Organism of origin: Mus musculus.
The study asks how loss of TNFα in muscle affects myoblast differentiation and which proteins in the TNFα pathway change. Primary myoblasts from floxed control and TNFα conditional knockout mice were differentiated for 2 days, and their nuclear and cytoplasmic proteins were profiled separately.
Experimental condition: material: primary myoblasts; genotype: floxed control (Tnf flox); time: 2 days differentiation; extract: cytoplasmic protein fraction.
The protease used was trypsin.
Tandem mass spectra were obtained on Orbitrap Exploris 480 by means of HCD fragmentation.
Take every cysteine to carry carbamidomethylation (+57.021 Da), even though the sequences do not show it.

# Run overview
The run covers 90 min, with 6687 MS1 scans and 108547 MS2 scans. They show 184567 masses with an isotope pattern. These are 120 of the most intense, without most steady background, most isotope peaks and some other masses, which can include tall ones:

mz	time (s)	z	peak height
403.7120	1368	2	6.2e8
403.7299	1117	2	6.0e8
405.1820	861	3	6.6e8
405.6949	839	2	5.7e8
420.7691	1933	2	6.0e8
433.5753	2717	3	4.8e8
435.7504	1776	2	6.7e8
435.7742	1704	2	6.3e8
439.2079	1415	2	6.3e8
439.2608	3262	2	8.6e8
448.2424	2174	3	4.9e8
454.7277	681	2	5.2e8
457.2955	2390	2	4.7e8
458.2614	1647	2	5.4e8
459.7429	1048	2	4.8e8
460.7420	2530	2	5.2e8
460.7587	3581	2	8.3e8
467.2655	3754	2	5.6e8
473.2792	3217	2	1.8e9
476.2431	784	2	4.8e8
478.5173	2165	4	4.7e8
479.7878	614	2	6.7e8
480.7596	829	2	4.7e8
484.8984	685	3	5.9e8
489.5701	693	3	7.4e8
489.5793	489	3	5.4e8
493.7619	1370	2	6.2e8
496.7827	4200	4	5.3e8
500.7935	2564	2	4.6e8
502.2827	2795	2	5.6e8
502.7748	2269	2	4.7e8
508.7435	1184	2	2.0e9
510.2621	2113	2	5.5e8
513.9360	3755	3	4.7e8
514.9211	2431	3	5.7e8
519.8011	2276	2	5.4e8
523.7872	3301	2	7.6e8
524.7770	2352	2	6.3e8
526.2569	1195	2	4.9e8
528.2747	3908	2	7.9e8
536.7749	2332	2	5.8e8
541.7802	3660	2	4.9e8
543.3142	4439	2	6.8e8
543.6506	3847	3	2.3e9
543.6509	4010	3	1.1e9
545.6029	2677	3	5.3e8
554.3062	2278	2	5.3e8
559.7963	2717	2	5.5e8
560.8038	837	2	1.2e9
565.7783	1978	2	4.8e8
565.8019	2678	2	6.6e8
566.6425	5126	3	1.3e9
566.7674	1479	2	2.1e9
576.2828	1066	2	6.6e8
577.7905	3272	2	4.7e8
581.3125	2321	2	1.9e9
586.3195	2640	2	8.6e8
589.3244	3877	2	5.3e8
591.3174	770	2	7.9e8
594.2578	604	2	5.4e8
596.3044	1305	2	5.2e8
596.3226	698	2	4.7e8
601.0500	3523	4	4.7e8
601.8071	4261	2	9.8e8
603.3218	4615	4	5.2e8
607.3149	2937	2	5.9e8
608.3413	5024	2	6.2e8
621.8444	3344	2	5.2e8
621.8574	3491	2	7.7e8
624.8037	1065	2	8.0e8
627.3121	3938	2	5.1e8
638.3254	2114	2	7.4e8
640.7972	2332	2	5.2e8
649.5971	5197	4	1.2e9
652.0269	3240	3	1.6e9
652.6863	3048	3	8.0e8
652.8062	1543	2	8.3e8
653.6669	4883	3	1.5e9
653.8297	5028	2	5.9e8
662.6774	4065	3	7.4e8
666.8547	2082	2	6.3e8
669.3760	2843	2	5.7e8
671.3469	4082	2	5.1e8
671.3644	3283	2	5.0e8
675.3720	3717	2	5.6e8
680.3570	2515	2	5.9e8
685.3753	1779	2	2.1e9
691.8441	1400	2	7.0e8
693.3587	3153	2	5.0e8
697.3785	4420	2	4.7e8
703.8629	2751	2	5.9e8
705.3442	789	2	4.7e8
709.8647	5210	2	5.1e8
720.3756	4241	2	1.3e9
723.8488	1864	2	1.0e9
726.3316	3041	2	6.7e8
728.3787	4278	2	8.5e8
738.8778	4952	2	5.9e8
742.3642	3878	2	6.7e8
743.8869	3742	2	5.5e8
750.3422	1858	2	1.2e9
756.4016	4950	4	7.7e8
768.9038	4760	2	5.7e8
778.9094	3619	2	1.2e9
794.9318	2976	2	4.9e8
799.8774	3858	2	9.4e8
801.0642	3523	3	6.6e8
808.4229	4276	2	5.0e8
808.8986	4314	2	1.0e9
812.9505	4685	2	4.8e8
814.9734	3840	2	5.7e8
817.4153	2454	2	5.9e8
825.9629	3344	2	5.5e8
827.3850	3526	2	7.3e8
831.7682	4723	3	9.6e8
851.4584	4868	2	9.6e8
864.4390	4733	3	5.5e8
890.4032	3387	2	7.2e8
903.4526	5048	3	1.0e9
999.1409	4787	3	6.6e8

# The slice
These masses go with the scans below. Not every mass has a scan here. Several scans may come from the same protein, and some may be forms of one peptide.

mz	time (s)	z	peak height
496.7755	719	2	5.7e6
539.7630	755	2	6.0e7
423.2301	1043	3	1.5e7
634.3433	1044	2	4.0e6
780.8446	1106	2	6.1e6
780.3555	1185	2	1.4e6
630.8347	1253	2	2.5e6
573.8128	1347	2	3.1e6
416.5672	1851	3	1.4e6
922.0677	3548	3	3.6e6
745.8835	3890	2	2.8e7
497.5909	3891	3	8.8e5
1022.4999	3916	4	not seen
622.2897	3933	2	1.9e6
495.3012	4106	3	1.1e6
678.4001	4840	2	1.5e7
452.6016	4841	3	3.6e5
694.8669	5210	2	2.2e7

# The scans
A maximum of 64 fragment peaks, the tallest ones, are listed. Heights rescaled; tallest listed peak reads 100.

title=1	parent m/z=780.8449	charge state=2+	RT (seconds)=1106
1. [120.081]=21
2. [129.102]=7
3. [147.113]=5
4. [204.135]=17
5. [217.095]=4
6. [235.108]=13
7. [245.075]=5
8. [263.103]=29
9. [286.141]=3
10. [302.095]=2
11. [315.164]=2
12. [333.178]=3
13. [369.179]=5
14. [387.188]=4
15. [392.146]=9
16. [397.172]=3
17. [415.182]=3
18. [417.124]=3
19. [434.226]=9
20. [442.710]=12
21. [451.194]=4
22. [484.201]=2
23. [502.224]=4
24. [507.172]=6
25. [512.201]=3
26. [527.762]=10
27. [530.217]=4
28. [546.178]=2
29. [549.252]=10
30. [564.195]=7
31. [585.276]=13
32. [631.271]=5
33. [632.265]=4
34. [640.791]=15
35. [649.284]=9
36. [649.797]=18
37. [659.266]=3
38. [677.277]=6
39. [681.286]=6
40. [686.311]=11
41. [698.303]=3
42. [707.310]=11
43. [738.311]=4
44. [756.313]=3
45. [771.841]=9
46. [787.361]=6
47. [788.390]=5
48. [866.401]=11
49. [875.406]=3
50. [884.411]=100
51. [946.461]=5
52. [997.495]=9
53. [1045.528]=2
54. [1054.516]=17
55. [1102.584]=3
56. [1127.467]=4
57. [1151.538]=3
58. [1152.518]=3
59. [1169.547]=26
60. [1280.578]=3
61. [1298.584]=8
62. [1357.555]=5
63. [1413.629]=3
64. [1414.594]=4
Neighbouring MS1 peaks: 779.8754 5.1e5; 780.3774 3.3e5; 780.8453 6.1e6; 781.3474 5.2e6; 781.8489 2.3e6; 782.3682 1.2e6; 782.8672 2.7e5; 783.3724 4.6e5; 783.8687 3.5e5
First choice: FDEN(+0.98)GLPTHDTEGK
How sure: 99%
Annotated peaks: imm(F) 120.081 | y1-H2O+ 129.102 | y1+ 147.113 | y2+ 204.135 | a2+ 235.108 | internal DE 245.075 | b2+ 263.103 | internal N(+0.98)GL 286.141 | y3-H2O+ 315.164 | y3+ 333.178 | b3+ 392.146 | internal EN(+0.98)GL 415.182 | internal DEN(+0.98)G 417.124 | y4+ 434.226 | y8++ 442.710 | internal PTHD 451.194 | b4+ 507.172 | y10++ 527.762 | b5-H2O+ 546.178 | y5+ 549.252 | b5+ 564.195 | y11++ 585.276 | y12-H2O++ 640.791 | a6+ 649.284 | y12++ 649.797 | b6-H2O+ 659.266 | b6+ 677.277 | internal PTHDTE 681.286 | y6+ 686.311 | y13-H2O++ 698.303 | y13++ 707.310 | prec-H2O++ 771.841 | y7+ 787.361 | y8-H2O+ 866.401 | y8+ 884.411 | y9+ 997.495 | y10+ 1054.516 | b10+ 1127.467 | y11-H2O+ 1151.538 | y11-NH3+ 1152.518 | y11+ 1169.547 | y12-H2O+ 1280.578 | y12+ 1298.584 | b12+ 1357.555

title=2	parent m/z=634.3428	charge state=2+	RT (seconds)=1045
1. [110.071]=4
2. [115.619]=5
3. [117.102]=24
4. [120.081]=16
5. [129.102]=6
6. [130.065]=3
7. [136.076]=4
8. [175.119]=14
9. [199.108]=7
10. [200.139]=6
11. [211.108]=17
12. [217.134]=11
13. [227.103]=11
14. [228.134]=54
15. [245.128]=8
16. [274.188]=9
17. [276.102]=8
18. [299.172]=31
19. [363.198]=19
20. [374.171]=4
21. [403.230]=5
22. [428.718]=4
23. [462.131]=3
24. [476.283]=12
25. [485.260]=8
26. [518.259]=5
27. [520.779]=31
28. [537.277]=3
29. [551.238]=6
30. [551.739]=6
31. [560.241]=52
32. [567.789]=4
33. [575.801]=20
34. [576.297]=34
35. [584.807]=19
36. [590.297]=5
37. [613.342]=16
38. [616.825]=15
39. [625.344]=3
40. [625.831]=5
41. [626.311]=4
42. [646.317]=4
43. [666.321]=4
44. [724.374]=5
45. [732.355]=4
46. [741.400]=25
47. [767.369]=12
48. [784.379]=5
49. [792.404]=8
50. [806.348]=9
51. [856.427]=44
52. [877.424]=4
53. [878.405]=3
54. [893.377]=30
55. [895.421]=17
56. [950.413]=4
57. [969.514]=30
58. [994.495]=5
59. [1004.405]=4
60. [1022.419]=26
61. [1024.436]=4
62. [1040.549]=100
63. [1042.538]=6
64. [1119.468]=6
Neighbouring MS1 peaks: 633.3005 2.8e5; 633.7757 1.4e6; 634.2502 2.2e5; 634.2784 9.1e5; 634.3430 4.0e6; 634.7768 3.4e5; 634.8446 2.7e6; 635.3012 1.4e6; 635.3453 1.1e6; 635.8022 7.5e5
First choice: VQALDQHLSTR
How sure: 99%
Annotated peaks: imm(H) 110.071 | y1+ 175.119 | a2+ 200.139 | b2-NH3+ 211.108 | b2+ 228.134 | b3+ 299.172 | y3+ 363.198 | y7++ 428.718 | y4+ 476.283 | y8++ 485.260 | y9++ 520.779 | y10-H2O++ 575.801 | y10-NH3++ 576.297 | y10++ 584.807 | y5+ 613.342 | prec-NH3++ 625.831 | y6-NH3+ 724.374 | y6+ 741.400 | b7+ 792.404 | y7+ 856.427 | y8+ 969.514 | y9+ 1040.549
Apparently also in the isolation window: FPESCQDEVR [z=2] - b2+ 245.128 | y2+ 274.188 | b3+ 374.171 | y3+ 403.230 | y4+ 518.259 | y5+ 646.317 | y6+ 806.348 | y7+ 893.377 | y8+ 1022.419 | y9+ 1119.468

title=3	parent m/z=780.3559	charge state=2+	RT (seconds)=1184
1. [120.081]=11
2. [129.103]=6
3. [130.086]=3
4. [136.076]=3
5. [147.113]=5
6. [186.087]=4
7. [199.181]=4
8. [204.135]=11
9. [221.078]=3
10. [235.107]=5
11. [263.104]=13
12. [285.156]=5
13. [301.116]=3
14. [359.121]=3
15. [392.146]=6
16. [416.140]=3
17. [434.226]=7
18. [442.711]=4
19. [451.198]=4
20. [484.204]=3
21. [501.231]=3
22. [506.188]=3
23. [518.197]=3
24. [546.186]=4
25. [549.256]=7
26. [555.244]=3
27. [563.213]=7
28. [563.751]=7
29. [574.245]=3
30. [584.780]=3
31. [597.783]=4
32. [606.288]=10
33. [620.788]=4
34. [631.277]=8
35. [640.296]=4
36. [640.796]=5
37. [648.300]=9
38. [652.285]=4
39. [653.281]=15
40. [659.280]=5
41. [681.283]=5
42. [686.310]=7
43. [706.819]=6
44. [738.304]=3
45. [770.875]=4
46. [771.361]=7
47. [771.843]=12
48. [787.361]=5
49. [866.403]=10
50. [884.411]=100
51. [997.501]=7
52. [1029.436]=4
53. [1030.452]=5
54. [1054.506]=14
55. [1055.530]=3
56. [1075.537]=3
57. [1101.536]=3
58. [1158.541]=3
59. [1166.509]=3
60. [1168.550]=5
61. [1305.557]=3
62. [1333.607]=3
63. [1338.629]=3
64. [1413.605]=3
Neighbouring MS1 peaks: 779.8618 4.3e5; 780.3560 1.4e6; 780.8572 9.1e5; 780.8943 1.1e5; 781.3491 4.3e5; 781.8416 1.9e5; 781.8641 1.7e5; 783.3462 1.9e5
Against scan 1, this peptide measures about 0.98 Da lighter. Recurring here: that scan's y4+, y5+, y6+, y7+, y8+, y8++, y9+ and y10+. Moved by the same mass, divided by the ion's charge: that scan's b4+ to 506.188, b5+ to 563.213, y11+ to 1168.550, y11++ to 584.780, y13++ to 706.819.
First choice: FDENGLPTHDTEGK
How sure: 99%
Annotated peaks: imm(F) 120.081 | y1-H2O+ 129.103 | y1-NH3+ 130.086 | y1+ 147.113 | y2+ 204.135 | a2+ 235.107 | b2+ 263.104 | internal NGL 285.156 | internal ENG 301.116 | internal DEN 359.121 | b3+ 392.146 | internal DENG 416.140 | y4+ 434.226 | y8++ 442.711 | internal PTHD 451.198 | b4+ 506.188 | b5-NH3+ 546.186 | y5+ 549.256 | b5+ 563.213 | b10++ 563.751 | y11++ 584.780 | y12-H2O++ 640.296 | y12-NH3++ 640.796 | b6-NH3+ 659.280 | internal PTHDTE 681.283 | y6+ 686.310 | y13++ 706.819 | prec-H2O++ 771.361 | prec-NH3++ 771.843 | y7+ 787.361 | y8-H2O+ 866.403 | y8+ 884.411 | y9+ 997.501 | y10+ 1054.506 | y11+ 1168.550 | b13+ 1413.605

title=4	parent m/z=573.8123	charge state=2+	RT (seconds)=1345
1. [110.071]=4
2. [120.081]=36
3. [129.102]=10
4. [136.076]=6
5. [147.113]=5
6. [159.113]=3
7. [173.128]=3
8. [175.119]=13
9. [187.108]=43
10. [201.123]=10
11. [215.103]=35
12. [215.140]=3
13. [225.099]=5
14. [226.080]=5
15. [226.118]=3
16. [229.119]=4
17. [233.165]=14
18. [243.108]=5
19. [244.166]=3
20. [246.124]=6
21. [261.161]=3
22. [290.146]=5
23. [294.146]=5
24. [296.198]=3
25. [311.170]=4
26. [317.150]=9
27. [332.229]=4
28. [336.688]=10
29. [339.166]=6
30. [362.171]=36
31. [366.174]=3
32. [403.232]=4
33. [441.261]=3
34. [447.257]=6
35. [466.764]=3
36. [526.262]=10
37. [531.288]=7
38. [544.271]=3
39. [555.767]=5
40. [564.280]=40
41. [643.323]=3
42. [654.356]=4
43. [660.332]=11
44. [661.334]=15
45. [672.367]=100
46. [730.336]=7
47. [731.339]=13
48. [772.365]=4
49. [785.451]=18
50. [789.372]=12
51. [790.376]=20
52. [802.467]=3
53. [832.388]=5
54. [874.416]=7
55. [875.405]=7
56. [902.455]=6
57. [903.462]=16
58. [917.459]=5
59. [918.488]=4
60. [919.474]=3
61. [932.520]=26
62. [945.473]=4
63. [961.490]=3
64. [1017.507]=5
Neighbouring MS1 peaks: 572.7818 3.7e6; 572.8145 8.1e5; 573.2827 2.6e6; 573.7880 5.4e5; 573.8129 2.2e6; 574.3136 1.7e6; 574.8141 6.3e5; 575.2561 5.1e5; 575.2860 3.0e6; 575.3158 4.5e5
First choice: DVFIPQDGKK
How sure: 99%
Annotated peaks: imm(F) 120.081 | y1-H2O+ 129.102 | y1+ 147.113 | a2+ 187.108 | b2+ 215.103 | internal PQ 226.118 | internal FI-CO 233.165 | internal FI 261.161 | y3+ 332.229 | y6++ 336.688 | b3+ 362.171 | y4+ 447.257 | y8++ 466.764 | internal PQDGK 526.262 | y6-H2O+ 654.356 | y6+ 672.367 | y7+ 785.451 | y8+ 932.520
Apparently also in the isolation window: QNLEEQLDR [z=2] - y1+ 175.119 | b2+ 243.108 | y2+ 290.146 | y3+ 403.232 | y4+ 531.288 | y5+ 660.332 | y6+ 789.372 | y7+ 902.455

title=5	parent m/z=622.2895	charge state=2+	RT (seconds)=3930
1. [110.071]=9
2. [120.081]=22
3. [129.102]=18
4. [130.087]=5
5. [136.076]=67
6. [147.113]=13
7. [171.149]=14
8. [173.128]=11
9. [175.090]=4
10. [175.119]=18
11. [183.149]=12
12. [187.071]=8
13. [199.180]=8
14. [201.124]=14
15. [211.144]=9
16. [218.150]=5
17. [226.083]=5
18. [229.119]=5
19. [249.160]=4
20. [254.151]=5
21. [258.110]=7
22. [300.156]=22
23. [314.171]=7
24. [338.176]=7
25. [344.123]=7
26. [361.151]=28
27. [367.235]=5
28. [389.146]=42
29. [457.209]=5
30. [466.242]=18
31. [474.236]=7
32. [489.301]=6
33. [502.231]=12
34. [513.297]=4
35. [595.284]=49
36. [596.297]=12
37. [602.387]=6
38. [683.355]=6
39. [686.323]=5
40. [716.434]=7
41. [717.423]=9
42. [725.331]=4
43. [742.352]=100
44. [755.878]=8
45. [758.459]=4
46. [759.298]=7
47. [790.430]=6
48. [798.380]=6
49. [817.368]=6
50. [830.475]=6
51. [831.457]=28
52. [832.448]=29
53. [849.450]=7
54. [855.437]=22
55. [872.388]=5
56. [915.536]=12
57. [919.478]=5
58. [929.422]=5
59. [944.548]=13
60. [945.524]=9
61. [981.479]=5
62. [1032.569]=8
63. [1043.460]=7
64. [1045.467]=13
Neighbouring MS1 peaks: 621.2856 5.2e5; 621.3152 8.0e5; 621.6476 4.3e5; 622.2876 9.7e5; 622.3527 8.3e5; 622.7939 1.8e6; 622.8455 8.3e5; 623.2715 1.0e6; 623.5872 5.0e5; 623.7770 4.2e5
First choice: (-17.03)-QNYLFEQYR
How sure: 99%
Annotated peaks: imm(F) 120.081 | imm(Y) 136.076 | y1+ 175.119 | b2+ 226.083 | internal EQ 258.110 | a3+ 361.151 | b3+ 389.146 | y3+ 466.242 | a4+ 474.236 | b4+ 502.231 | y4+ 595.284 | y5-NH3+ 725.331 | y5+ 742.352 | y6+ 855.437

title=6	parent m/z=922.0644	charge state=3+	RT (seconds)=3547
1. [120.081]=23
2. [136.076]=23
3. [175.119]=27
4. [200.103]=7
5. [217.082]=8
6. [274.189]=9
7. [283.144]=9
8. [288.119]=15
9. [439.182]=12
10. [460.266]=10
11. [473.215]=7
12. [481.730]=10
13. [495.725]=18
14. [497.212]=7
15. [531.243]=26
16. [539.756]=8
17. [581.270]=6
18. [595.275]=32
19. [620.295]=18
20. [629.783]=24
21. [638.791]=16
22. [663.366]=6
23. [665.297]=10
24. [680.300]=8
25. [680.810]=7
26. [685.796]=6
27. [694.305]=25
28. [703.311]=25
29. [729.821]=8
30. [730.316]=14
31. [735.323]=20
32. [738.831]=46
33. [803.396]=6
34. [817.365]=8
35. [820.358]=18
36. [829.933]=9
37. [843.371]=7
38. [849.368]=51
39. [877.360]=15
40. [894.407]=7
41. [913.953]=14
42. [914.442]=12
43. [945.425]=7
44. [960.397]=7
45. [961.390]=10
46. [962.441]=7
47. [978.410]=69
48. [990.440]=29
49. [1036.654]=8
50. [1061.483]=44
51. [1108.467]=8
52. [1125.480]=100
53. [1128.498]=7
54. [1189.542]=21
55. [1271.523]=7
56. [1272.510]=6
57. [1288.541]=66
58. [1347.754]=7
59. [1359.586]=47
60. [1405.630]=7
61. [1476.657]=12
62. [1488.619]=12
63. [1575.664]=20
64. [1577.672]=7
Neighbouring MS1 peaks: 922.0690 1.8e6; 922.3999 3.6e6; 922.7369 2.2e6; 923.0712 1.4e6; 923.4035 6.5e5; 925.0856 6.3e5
First choice: FPHHDNELAQSEAYFENDCWVR
How sure: 99%
Annotated peaks: imm(F) 120.081 | imm(Y) 136.076 | y1+ 175.119 | internal AQ 200.103 | internal SE 217.082 | y2+ 274.189 | internal SEA 288.119 | b7++ 439.182 | y3+ 460.266 | b8++ 495.725 | b9++ 531.243 | b10++ 595.275 | y4+ 620.295 | b11-H2O++ 629.783 | b11++ 638.791 | y10++ 680.300 | b12-H2O++ 694.305 | b12++ 703.311 | b13-H2O++ 729.821 | b6-H2O+ 730.316 | y5+ 735.323 | b13++ 738.831 | b14++ 820.358 | y6+ 849.368 | b7+ 877.360 | y7-H2O+ 960.397 | y7-NH3+ 961.390 | y7+ 978.410 | b8+ 990.440 | b9+ 1061.483 | y8-NH3+ 1108.467 | y8+ 1125.480 | b10+ 1189.542 | y9-NH3+ 1271.523 | y9+ 1288.541 | y10+ 1359.586 | b12+ 1405.630 | b13+ 1476.657 | y11+ 1488.619 | y12+ 1575.664

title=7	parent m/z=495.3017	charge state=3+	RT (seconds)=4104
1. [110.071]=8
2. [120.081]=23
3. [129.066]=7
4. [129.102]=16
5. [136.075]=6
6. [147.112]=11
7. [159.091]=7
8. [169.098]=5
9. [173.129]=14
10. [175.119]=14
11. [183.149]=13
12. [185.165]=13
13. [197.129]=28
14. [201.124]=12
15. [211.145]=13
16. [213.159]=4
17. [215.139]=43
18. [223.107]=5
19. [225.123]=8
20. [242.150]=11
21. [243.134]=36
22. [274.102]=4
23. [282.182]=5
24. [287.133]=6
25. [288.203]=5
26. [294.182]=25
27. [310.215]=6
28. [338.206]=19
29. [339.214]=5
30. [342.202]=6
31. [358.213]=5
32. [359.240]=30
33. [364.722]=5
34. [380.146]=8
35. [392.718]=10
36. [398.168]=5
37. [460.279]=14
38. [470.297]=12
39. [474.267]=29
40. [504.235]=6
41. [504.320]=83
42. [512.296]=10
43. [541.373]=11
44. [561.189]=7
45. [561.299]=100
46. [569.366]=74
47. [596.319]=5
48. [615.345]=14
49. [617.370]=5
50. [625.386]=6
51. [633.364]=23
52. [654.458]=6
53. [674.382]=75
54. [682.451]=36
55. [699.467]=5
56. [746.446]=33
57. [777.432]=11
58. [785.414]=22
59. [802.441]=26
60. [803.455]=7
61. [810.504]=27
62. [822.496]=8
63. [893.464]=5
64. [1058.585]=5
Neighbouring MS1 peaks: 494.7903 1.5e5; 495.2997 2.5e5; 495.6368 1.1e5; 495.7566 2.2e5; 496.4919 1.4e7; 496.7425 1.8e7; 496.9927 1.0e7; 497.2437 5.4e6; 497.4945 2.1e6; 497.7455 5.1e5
First choice: KVLEVLQLSDALR
How sure: 99%
Annotated peaks: internal LS-CO 173.129 | y1+ 175.119 | internal VL-CO 185.165 | internal LS 201.124 | b2-NH3+ 211.145 | internal VL 213.159 | internal LE-CO 215.139 | internal LE-H2O 225.123 | internal LQ 242.150 | internal LE 243.134 | internal SDA 274.102 | y2+ 288.203 | internal VLE 342.202 | y3+ 359.240 | y7-H2O++ 392.718 | b4+ 470.297 | y4+ 474.267 | a5+ 541.373 | y5+ 561.299 | b5+ 569.366 | a6+ 654.458 | y6+ 674.382 | b6+ 682.451 | y7-NH3+ 785.414 | y7+ 802.441 | b7+ 810.504

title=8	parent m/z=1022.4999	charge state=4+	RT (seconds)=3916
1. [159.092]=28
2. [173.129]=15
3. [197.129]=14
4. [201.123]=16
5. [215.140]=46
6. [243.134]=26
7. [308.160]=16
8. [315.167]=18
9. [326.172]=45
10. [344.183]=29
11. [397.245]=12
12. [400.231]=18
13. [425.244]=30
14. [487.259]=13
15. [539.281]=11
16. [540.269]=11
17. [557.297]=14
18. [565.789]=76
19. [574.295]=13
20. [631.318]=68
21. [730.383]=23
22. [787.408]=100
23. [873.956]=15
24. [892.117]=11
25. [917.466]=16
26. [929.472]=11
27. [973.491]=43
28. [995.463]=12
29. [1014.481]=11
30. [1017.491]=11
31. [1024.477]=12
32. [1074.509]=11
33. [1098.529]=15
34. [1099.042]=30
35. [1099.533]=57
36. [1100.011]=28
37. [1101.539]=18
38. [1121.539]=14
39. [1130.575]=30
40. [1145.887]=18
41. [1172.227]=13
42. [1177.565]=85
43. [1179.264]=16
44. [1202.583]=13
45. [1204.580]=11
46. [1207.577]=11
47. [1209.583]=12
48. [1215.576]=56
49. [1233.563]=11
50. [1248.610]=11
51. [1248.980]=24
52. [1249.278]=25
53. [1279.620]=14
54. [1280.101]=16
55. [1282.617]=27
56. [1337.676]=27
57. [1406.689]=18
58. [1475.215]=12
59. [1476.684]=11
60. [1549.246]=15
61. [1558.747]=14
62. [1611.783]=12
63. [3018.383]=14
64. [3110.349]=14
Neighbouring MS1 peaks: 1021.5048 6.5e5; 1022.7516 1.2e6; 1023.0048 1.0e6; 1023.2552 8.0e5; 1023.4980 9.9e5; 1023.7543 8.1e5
First choice: ELTVNPAAAGDVHPIMHHPPSQIDDLETQWGVGSSPQR
How sure: 90%
Annotated peaks: imm(W) 159.092 | internal TV-CO 173.129 | internal TV 201.123 | a2+ 215.140 | b2+ 243.134 | internal TVN 315.167 | b3-H2O+ 326.172 | b3+ 344.183 | y3+ 400.231 | b4-H2O+ 425.244 | y4+ 487.259 | b5-H2O+ 539.281 | b5-NH3+ 540.269 | b5+ 557.297 | y5+ 574.295 | y6+ 631.318 | y7+ 730.383 | y8+ 787.408 | y9+ 973.491 | y20++ 1099.042 | y10+ 1101.539 | y31+++ 1121.539 | y33+++ 1177.565 | y11+ 1202.583 | y34+++ 1215.576 | y35+++ 1248.610 | y25++ 1406.689 | y26++ 1475.215 | b29-NH3++ 1549.246

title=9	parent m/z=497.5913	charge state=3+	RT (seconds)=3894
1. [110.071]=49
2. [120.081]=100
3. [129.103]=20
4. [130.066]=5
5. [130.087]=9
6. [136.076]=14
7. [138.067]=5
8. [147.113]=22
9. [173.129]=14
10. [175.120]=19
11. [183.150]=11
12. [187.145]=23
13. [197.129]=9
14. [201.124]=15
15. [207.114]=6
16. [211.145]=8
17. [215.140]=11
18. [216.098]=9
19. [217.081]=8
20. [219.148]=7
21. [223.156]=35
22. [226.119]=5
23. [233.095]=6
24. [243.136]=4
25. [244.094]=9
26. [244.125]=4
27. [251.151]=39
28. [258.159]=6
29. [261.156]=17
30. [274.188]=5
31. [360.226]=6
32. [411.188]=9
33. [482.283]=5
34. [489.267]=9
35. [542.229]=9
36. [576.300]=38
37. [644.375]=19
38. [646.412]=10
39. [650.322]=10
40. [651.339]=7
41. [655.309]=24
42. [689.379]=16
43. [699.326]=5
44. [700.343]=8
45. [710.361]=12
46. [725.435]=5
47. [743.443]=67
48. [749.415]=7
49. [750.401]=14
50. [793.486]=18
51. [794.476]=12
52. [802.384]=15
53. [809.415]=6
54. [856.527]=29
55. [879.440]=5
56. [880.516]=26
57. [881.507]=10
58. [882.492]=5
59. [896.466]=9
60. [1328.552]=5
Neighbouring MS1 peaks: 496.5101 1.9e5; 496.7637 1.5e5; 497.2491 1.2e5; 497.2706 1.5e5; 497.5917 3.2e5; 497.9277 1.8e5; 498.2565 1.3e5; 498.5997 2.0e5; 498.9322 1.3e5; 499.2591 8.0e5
First choice: IPPSEMFLSEVNK
How sure: 99%
Annotated peaks: imm(F) 120.081 | y1-H2O+ 129.103 | y1-NH3+ 130.087 | y1+ 147.113 | a2+ 183.150 | b2+ 211.145 | y2+ 261.156 | y3+ 360.226 | internal PPSE 411.188 | y4+ 489.267 | internal PPSEM 542.229 | y5+ 576.300 | b6+ 655.309 | y6+ 689.379 | b7+ 802.384

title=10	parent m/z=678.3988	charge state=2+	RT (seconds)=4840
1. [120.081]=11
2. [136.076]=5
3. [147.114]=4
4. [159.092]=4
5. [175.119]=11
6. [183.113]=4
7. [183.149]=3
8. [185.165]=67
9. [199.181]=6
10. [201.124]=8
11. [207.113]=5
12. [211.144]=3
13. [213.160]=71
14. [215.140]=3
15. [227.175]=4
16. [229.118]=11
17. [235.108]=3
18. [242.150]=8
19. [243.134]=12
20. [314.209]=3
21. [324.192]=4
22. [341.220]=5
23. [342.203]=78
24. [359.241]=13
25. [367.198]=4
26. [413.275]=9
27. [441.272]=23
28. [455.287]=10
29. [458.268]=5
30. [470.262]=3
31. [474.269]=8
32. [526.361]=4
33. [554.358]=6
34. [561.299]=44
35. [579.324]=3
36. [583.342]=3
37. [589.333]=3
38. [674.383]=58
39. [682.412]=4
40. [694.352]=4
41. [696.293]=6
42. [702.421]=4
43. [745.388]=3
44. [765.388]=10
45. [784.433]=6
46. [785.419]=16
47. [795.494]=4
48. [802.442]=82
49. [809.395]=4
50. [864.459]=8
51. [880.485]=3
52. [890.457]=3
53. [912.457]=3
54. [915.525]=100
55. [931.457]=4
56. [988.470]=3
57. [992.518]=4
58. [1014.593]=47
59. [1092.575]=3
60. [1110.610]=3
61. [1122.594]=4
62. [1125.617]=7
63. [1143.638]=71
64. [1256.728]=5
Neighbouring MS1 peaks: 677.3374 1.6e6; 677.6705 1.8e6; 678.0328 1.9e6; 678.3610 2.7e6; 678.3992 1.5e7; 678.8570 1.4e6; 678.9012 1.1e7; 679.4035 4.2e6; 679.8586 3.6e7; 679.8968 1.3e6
Compared with scan 7, this peptide measures about 128.10 Da lighter. Recurring here: that scan's y1+, y3+, y4+, y5+, y6+ and y7+. Moved by the same mass: that scan's b4+ to 342.203 (b3+ here), b5+ to 441.272 (b4+ here), b6+ to 554.358 (b5+ here), b7+ to 682.412 (b6+ here).
First choice: VLEVLQLSDALR
How sure: 99%
Annotated peaks: y1+ 175.119 | internal LS-H2O 183.113 | a2+ 185.165 | internal LS 201.124 | b2+ 213.160 | internal LE-CO 215.140 | internal EV 229.118 | internal LQ 242.150 | internal LE 243.134 | a3+ 314.209 | b3-H2O+ 324.192 | internal VLQ 341.220 | b3+ 342.203 | y3+ 359.241 | a4+ 413.275 | b4+ 441.272 | internal LEVL 455.287 | y8++ 458.268 | internal EVLQ 470.262 | y4+ 474.269 | a5+ 526.361 | b5+ 554.358 | y5+ 561.299 | y6+ 674.383 | b6+ 682.412 | y7-H2O+ 784.433 | y7-NH3+ 785.419 | b7+ 795.494 | y7+ 802.442 | y8+ 915.525 | y9+ 1014.593 | y10-H2O+ 1125.617 | y10+ 1143.638 | y11+ 1256.728

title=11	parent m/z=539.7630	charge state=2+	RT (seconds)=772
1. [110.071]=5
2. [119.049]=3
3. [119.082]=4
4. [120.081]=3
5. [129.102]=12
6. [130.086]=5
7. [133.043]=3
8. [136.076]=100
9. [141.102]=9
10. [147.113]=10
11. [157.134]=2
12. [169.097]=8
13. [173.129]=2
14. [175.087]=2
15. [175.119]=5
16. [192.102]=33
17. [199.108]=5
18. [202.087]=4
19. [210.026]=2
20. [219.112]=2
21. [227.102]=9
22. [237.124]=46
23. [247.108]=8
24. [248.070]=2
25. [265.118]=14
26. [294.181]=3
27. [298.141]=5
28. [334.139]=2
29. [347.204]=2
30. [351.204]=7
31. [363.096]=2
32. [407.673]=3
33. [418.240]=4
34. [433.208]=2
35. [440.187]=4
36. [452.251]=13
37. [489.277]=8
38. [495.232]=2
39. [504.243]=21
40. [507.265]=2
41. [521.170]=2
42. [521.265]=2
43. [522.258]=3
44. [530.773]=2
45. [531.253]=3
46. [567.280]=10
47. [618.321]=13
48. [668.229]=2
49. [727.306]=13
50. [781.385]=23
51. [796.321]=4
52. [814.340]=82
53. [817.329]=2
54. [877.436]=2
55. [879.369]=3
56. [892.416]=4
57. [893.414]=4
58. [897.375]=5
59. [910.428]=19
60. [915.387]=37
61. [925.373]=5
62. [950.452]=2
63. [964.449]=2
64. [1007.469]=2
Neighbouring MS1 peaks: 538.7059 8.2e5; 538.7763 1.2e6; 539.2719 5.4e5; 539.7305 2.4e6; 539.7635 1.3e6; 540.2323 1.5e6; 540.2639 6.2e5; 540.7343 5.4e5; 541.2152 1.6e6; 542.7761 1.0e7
First choice: no peptide assigned
A peptide near this m/z would explain some peaks: YTSCDTGFK [z=2] - y1+ 147.113 | b2+ 265.118 | y2+ 294.181 | y3+ 351.204 | y4+ 452.251 | y5+ 567.280 | y6+ 727.306 | y7+ 814.340 | y8+ 915.387

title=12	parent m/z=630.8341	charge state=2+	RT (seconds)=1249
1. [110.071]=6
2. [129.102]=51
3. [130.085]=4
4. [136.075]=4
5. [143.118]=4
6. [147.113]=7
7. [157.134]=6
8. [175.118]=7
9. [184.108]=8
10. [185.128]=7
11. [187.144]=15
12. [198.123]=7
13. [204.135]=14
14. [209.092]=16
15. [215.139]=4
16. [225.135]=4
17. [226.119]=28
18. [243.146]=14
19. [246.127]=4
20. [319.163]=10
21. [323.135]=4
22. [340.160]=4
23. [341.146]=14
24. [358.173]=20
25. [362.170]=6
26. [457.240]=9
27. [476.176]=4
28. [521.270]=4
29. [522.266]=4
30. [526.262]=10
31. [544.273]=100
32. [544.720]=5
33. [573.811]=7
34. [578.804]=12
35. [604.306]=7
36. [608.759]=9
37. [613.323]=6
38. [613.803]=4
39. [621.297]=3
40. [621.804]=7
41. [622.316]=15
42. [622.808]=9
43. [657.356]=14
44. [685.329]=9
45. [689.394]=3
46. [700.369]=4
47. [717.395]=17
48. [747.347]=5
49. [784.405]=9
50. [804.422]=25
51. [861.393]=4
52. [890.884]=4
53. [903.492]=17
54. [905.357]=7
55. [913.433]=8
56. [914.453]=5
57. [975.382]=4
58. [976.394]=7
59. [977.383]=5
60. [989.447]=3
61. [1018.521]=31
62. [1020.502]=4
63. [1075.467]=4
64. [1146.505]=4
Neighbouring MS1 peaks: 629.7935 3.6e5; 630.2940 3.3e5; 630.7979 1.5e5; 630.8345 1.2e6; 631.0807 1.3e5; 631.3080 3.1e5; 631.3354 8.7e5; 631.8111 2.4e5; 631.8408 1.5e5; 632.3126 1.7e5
First choice: NKDVFIPQDGK
How sure: 99%
Annotated peaks: y1-H2O+ 129.102 | y1-NH3+ 130.085 | y1+ 147.113 | y2+ 204.135 | b2-H2O+ 225.135 | b2-NH3+ 226.119 | b2+ 243.146 | y3+ 319.163 | b3-H2O+ 340.160 | b3-NH3+ 341.146 | b3+ 358.173 | internal DVF 362.170 | b4+ 457.240 | y5-H2O+ 526.262 | y5+ 544.273 | y10++ 573.811 | b5+ 604.306 | prec-NH3++ 622.316 | y6+ 657.356 | a6+ 689.394 | b6-NH3+ 700.369 | b6+ 717.395 | y7+ 804.422 | y8+ 903.492 | y9+ 1018.521

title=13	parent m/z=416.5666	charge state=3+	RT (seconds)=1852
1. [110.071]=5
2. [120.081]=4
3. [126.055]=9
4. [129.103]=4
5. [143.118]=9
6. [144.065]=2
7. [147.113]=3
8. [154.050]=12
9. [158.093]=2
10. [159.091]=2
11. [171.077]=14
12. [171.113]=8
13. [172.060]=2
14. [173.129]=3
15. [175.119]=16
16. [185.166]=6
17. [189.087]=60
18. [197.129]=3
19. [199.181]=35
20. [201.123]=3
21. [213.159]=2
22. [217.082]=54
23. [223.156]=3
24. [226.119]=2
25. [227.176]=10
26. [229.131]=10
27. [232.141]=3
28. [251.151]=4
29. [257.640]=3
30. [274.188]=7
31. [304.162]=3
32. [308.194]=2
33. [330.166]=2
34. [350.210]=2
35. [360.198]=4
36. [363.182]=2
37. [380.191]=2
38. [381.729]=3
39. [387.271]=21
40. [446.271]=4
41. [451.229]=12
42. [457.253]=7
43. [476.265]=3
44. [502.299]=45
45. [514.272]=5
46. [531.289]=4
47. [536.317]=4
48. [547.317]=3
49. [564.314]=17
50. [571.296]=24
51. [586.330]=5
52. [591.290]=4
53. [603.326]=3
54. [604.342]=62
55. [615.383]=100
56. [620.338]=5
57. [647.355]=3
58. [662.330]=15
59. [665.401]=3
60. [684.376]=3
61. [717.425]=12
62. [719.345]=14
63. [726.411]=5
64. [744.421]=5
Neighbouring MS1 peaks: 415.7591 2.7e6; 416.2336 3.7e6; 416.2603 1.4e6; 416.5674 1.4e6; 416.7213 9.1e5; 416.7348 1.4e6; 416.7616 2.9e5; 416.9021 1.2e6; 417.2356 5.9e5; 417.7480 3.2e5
First choice: HIEALLGGPQGR
How sure: 99%
Annotated peaks: imm(H) 110.071 | y1-NH3+ 158.093 | y1+ 175.119 | a2+ 223.156 | b4++ 226.119 | y4++ 229.131 | y2+ 232.141 | b2+ 251.151 | y5++ 257.640 | y3+ 360.198 | b3+ 380.191 | b4+ 451.229 | y4+ 457.253 | y5+ 514.272 | a5+ 536.317 | b5+ 564.314 | y6+ 571.296 | y7+ 684.376

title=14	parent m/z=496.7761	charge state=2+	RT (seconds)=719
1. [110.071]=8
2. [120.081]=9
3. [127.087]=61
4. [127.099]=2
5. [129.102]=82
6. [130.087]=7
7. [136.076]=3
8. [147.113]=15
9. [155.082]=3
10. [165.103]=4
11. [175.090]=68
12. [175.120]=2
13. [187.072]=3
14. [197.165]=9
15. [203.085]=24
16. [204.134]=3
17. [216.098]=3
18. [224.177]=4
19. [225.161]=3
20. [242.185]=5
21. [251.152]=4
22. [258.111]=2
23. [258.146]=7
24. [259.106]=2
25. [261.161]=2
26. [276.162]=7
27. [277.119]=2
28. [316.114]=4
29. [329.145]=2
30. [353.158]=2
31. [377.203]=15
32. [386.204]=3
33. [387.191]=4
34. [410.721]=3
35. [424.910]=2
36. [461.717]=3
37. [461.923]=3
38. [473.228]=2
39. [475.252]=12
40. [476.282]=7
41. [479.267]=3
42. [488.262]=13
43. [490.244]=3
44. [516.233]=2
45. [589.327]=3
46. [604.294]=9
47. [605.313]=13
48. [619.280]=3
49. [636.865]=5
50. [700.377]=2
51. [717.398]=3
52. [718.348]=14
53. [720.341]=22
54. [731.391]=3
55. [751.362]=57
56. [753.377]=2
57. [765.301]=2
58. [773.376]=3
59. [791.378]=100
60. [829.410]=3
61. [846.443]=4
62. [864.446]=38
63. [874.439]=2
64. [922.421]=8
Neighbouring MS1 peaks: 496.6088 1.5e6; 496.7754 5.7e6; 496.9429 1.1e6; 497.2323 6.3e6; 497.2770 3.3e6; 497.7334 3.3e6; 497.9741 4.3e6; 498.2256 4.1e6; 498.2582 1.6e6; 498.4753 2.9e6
First choice: KLFEAQEK
How sure: 99%
Annotated peaks: imm(F) 120.081 | y1-H2O+ 129.102 | y1-NH3+ 130.087 | y1+ 147.113 | b2-H2O+ 224.177 | b2-NH3+ 225.161 | b2+ 242.185 | y2-H2O+ 258.146 | internal EAQ 329.145 | y3-H2O+ 386.204 | y3-NH3+ 387.191 | y4+ 475.252 | prec-NH3++ 488.262 | b5+ 589.327 | y5+ 604.294 | b6-NH3+ 700.377 | b6+ 717.398 | y6+ 751.362 | b7-NH3+ 829.410 | b7+ 846.443 | y7+ 864.446
Apparently also in the isolation window: AMADEVTEK [z=2] - b2+ 203.085 | y3+ 377.203 | y5+ 605.313 | y6+ 720.341 | y7+ 791.378 | y8+ 922.421

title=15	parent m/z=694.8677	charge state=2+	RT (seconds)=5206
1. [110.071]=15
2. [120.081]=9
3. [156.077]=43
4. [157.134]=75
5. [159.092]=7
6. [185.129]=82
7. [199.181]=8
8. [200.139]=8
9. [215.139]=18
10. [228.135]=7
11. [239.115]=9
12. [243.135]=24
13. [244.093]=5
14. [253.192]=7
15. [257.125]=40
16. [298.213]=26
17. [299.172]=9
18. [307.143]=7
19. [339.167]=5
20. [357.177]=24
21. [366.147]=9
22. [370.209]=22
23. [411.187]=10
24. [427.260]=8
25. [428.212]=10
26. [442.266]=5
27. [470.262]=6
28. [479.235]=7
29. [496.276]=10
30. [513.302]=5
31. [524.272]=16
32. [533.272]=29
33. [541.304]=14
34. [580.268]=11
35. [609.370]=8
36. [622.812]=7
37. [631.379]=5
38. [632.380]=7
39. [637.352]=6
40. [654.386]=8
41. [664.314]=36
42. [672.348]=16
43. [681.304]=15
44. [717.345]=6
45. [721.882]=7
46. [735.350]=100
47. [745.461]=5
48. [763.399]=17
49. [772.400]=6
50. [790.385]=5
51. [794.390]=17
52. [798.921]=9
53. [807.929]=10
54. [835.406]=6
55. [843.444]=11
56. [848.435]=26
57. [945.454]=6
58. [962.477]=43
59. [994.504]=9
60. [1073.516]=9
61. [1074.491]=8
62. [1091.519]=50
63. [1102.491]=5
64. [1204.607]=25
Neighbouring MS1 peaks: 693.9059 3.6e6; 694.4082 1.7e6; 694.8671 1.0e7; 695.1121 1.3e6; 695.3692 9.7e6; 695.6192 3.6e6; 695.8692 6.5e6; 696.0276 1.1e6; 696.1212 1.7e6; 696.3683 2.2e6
First choice: ALLENIAMYLTH
How sure: 99%
Annotated peaks: imm(H) 110.071 | y1+ 156.077 | a2+ 157.134 | b2+ 185.129 | internal NI-CO 200.139 | internal LT 215.139 | internal NI 228.135 | y2-H2O+ 239.115 | internal LE 243.135 | internal EN 244.093 | y2+ 257.125 | b3+ 298.213 | internal NIA 299.172 | internal LEN-H2O 339.167 | internal LEN 357.177 | internal AMY 366.147 | y3+ 370.209 | b4+ 427.260 | internal ENIA 428.212 | internal LLEN 470.262 | internal IAMY 479.235 | a5+ 513.302 | b5-NH3+ 524.272 | y4+ 533.272 | b5+ 541.304 | b6-NH3+ 637.352 | b6+ 654.386 | y5+ 664.314 | y6-H2O+ 717.345 | y6+ 735.350 | y7+ 848.435 | y8-NH3+ 945.454 | y8+ 962.477 | y9-H2O+ 1073.516 | y9-NH3+ 1074.491 | y9+ 1091.519 | y10+ 1204.607

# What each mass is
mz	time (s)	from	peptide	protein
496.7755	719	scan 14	KLFEAQEK	Cars1
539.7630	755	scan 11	unlabelled	-
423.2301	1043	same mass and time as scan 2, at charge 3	VQALDQHLSTR	Cars1
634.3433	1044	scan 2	VQALDQHLSTR	Cars1
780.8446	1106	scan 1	FDEN(+0.98)GLPTHDTEGK	Cars1
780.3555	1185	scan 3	FDENGLPTHDTEGK	Cars1
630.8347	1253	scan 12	NKDVFIPQDGK	Cars1
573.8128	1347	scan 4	DVFIPQDGKK	Cars1
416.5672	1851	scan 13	HIEALLGGPQGR	Cars1
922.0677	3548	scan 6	FPHHDNELAQSEAYFENDCWVR	Cars1
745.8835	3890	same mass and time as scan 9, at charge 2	IPPSEMFLSEVNK	Cars1
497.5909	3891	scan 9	IPPSEMFLSEVNK	Cars1
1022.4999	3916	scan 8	ELTVNPAAAGDVHPIMHHPPSQIDDLETQWGVGSSPQR	Kif2a
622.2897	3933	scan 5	(-17.03)-QNYLFEQYR	Cars1
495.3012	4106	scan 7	KVLEVLQLSDALR	Cars1
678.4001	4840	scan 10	VLEVLQLSDALR	Cars1
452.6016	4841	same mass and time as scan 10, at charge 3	VLEVLQLSDALR	Cars1
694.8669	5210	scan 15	ALLENIAMYLTH	Cars1

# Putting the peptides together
- Scans 1, 2, 3, 4, 5, 6, 7, 9, 10, 12, 13, 14 and 15: 12 peptides of Cysteine--tRNA ligase, cytoplasmic (Cars1, Q9ER72). These scans cover residues 25-35, 72-83, 121-132, 191-199, 454-475, 625-636, 689-701, 768-780, 784-797 and 809-816 of its 831 residues.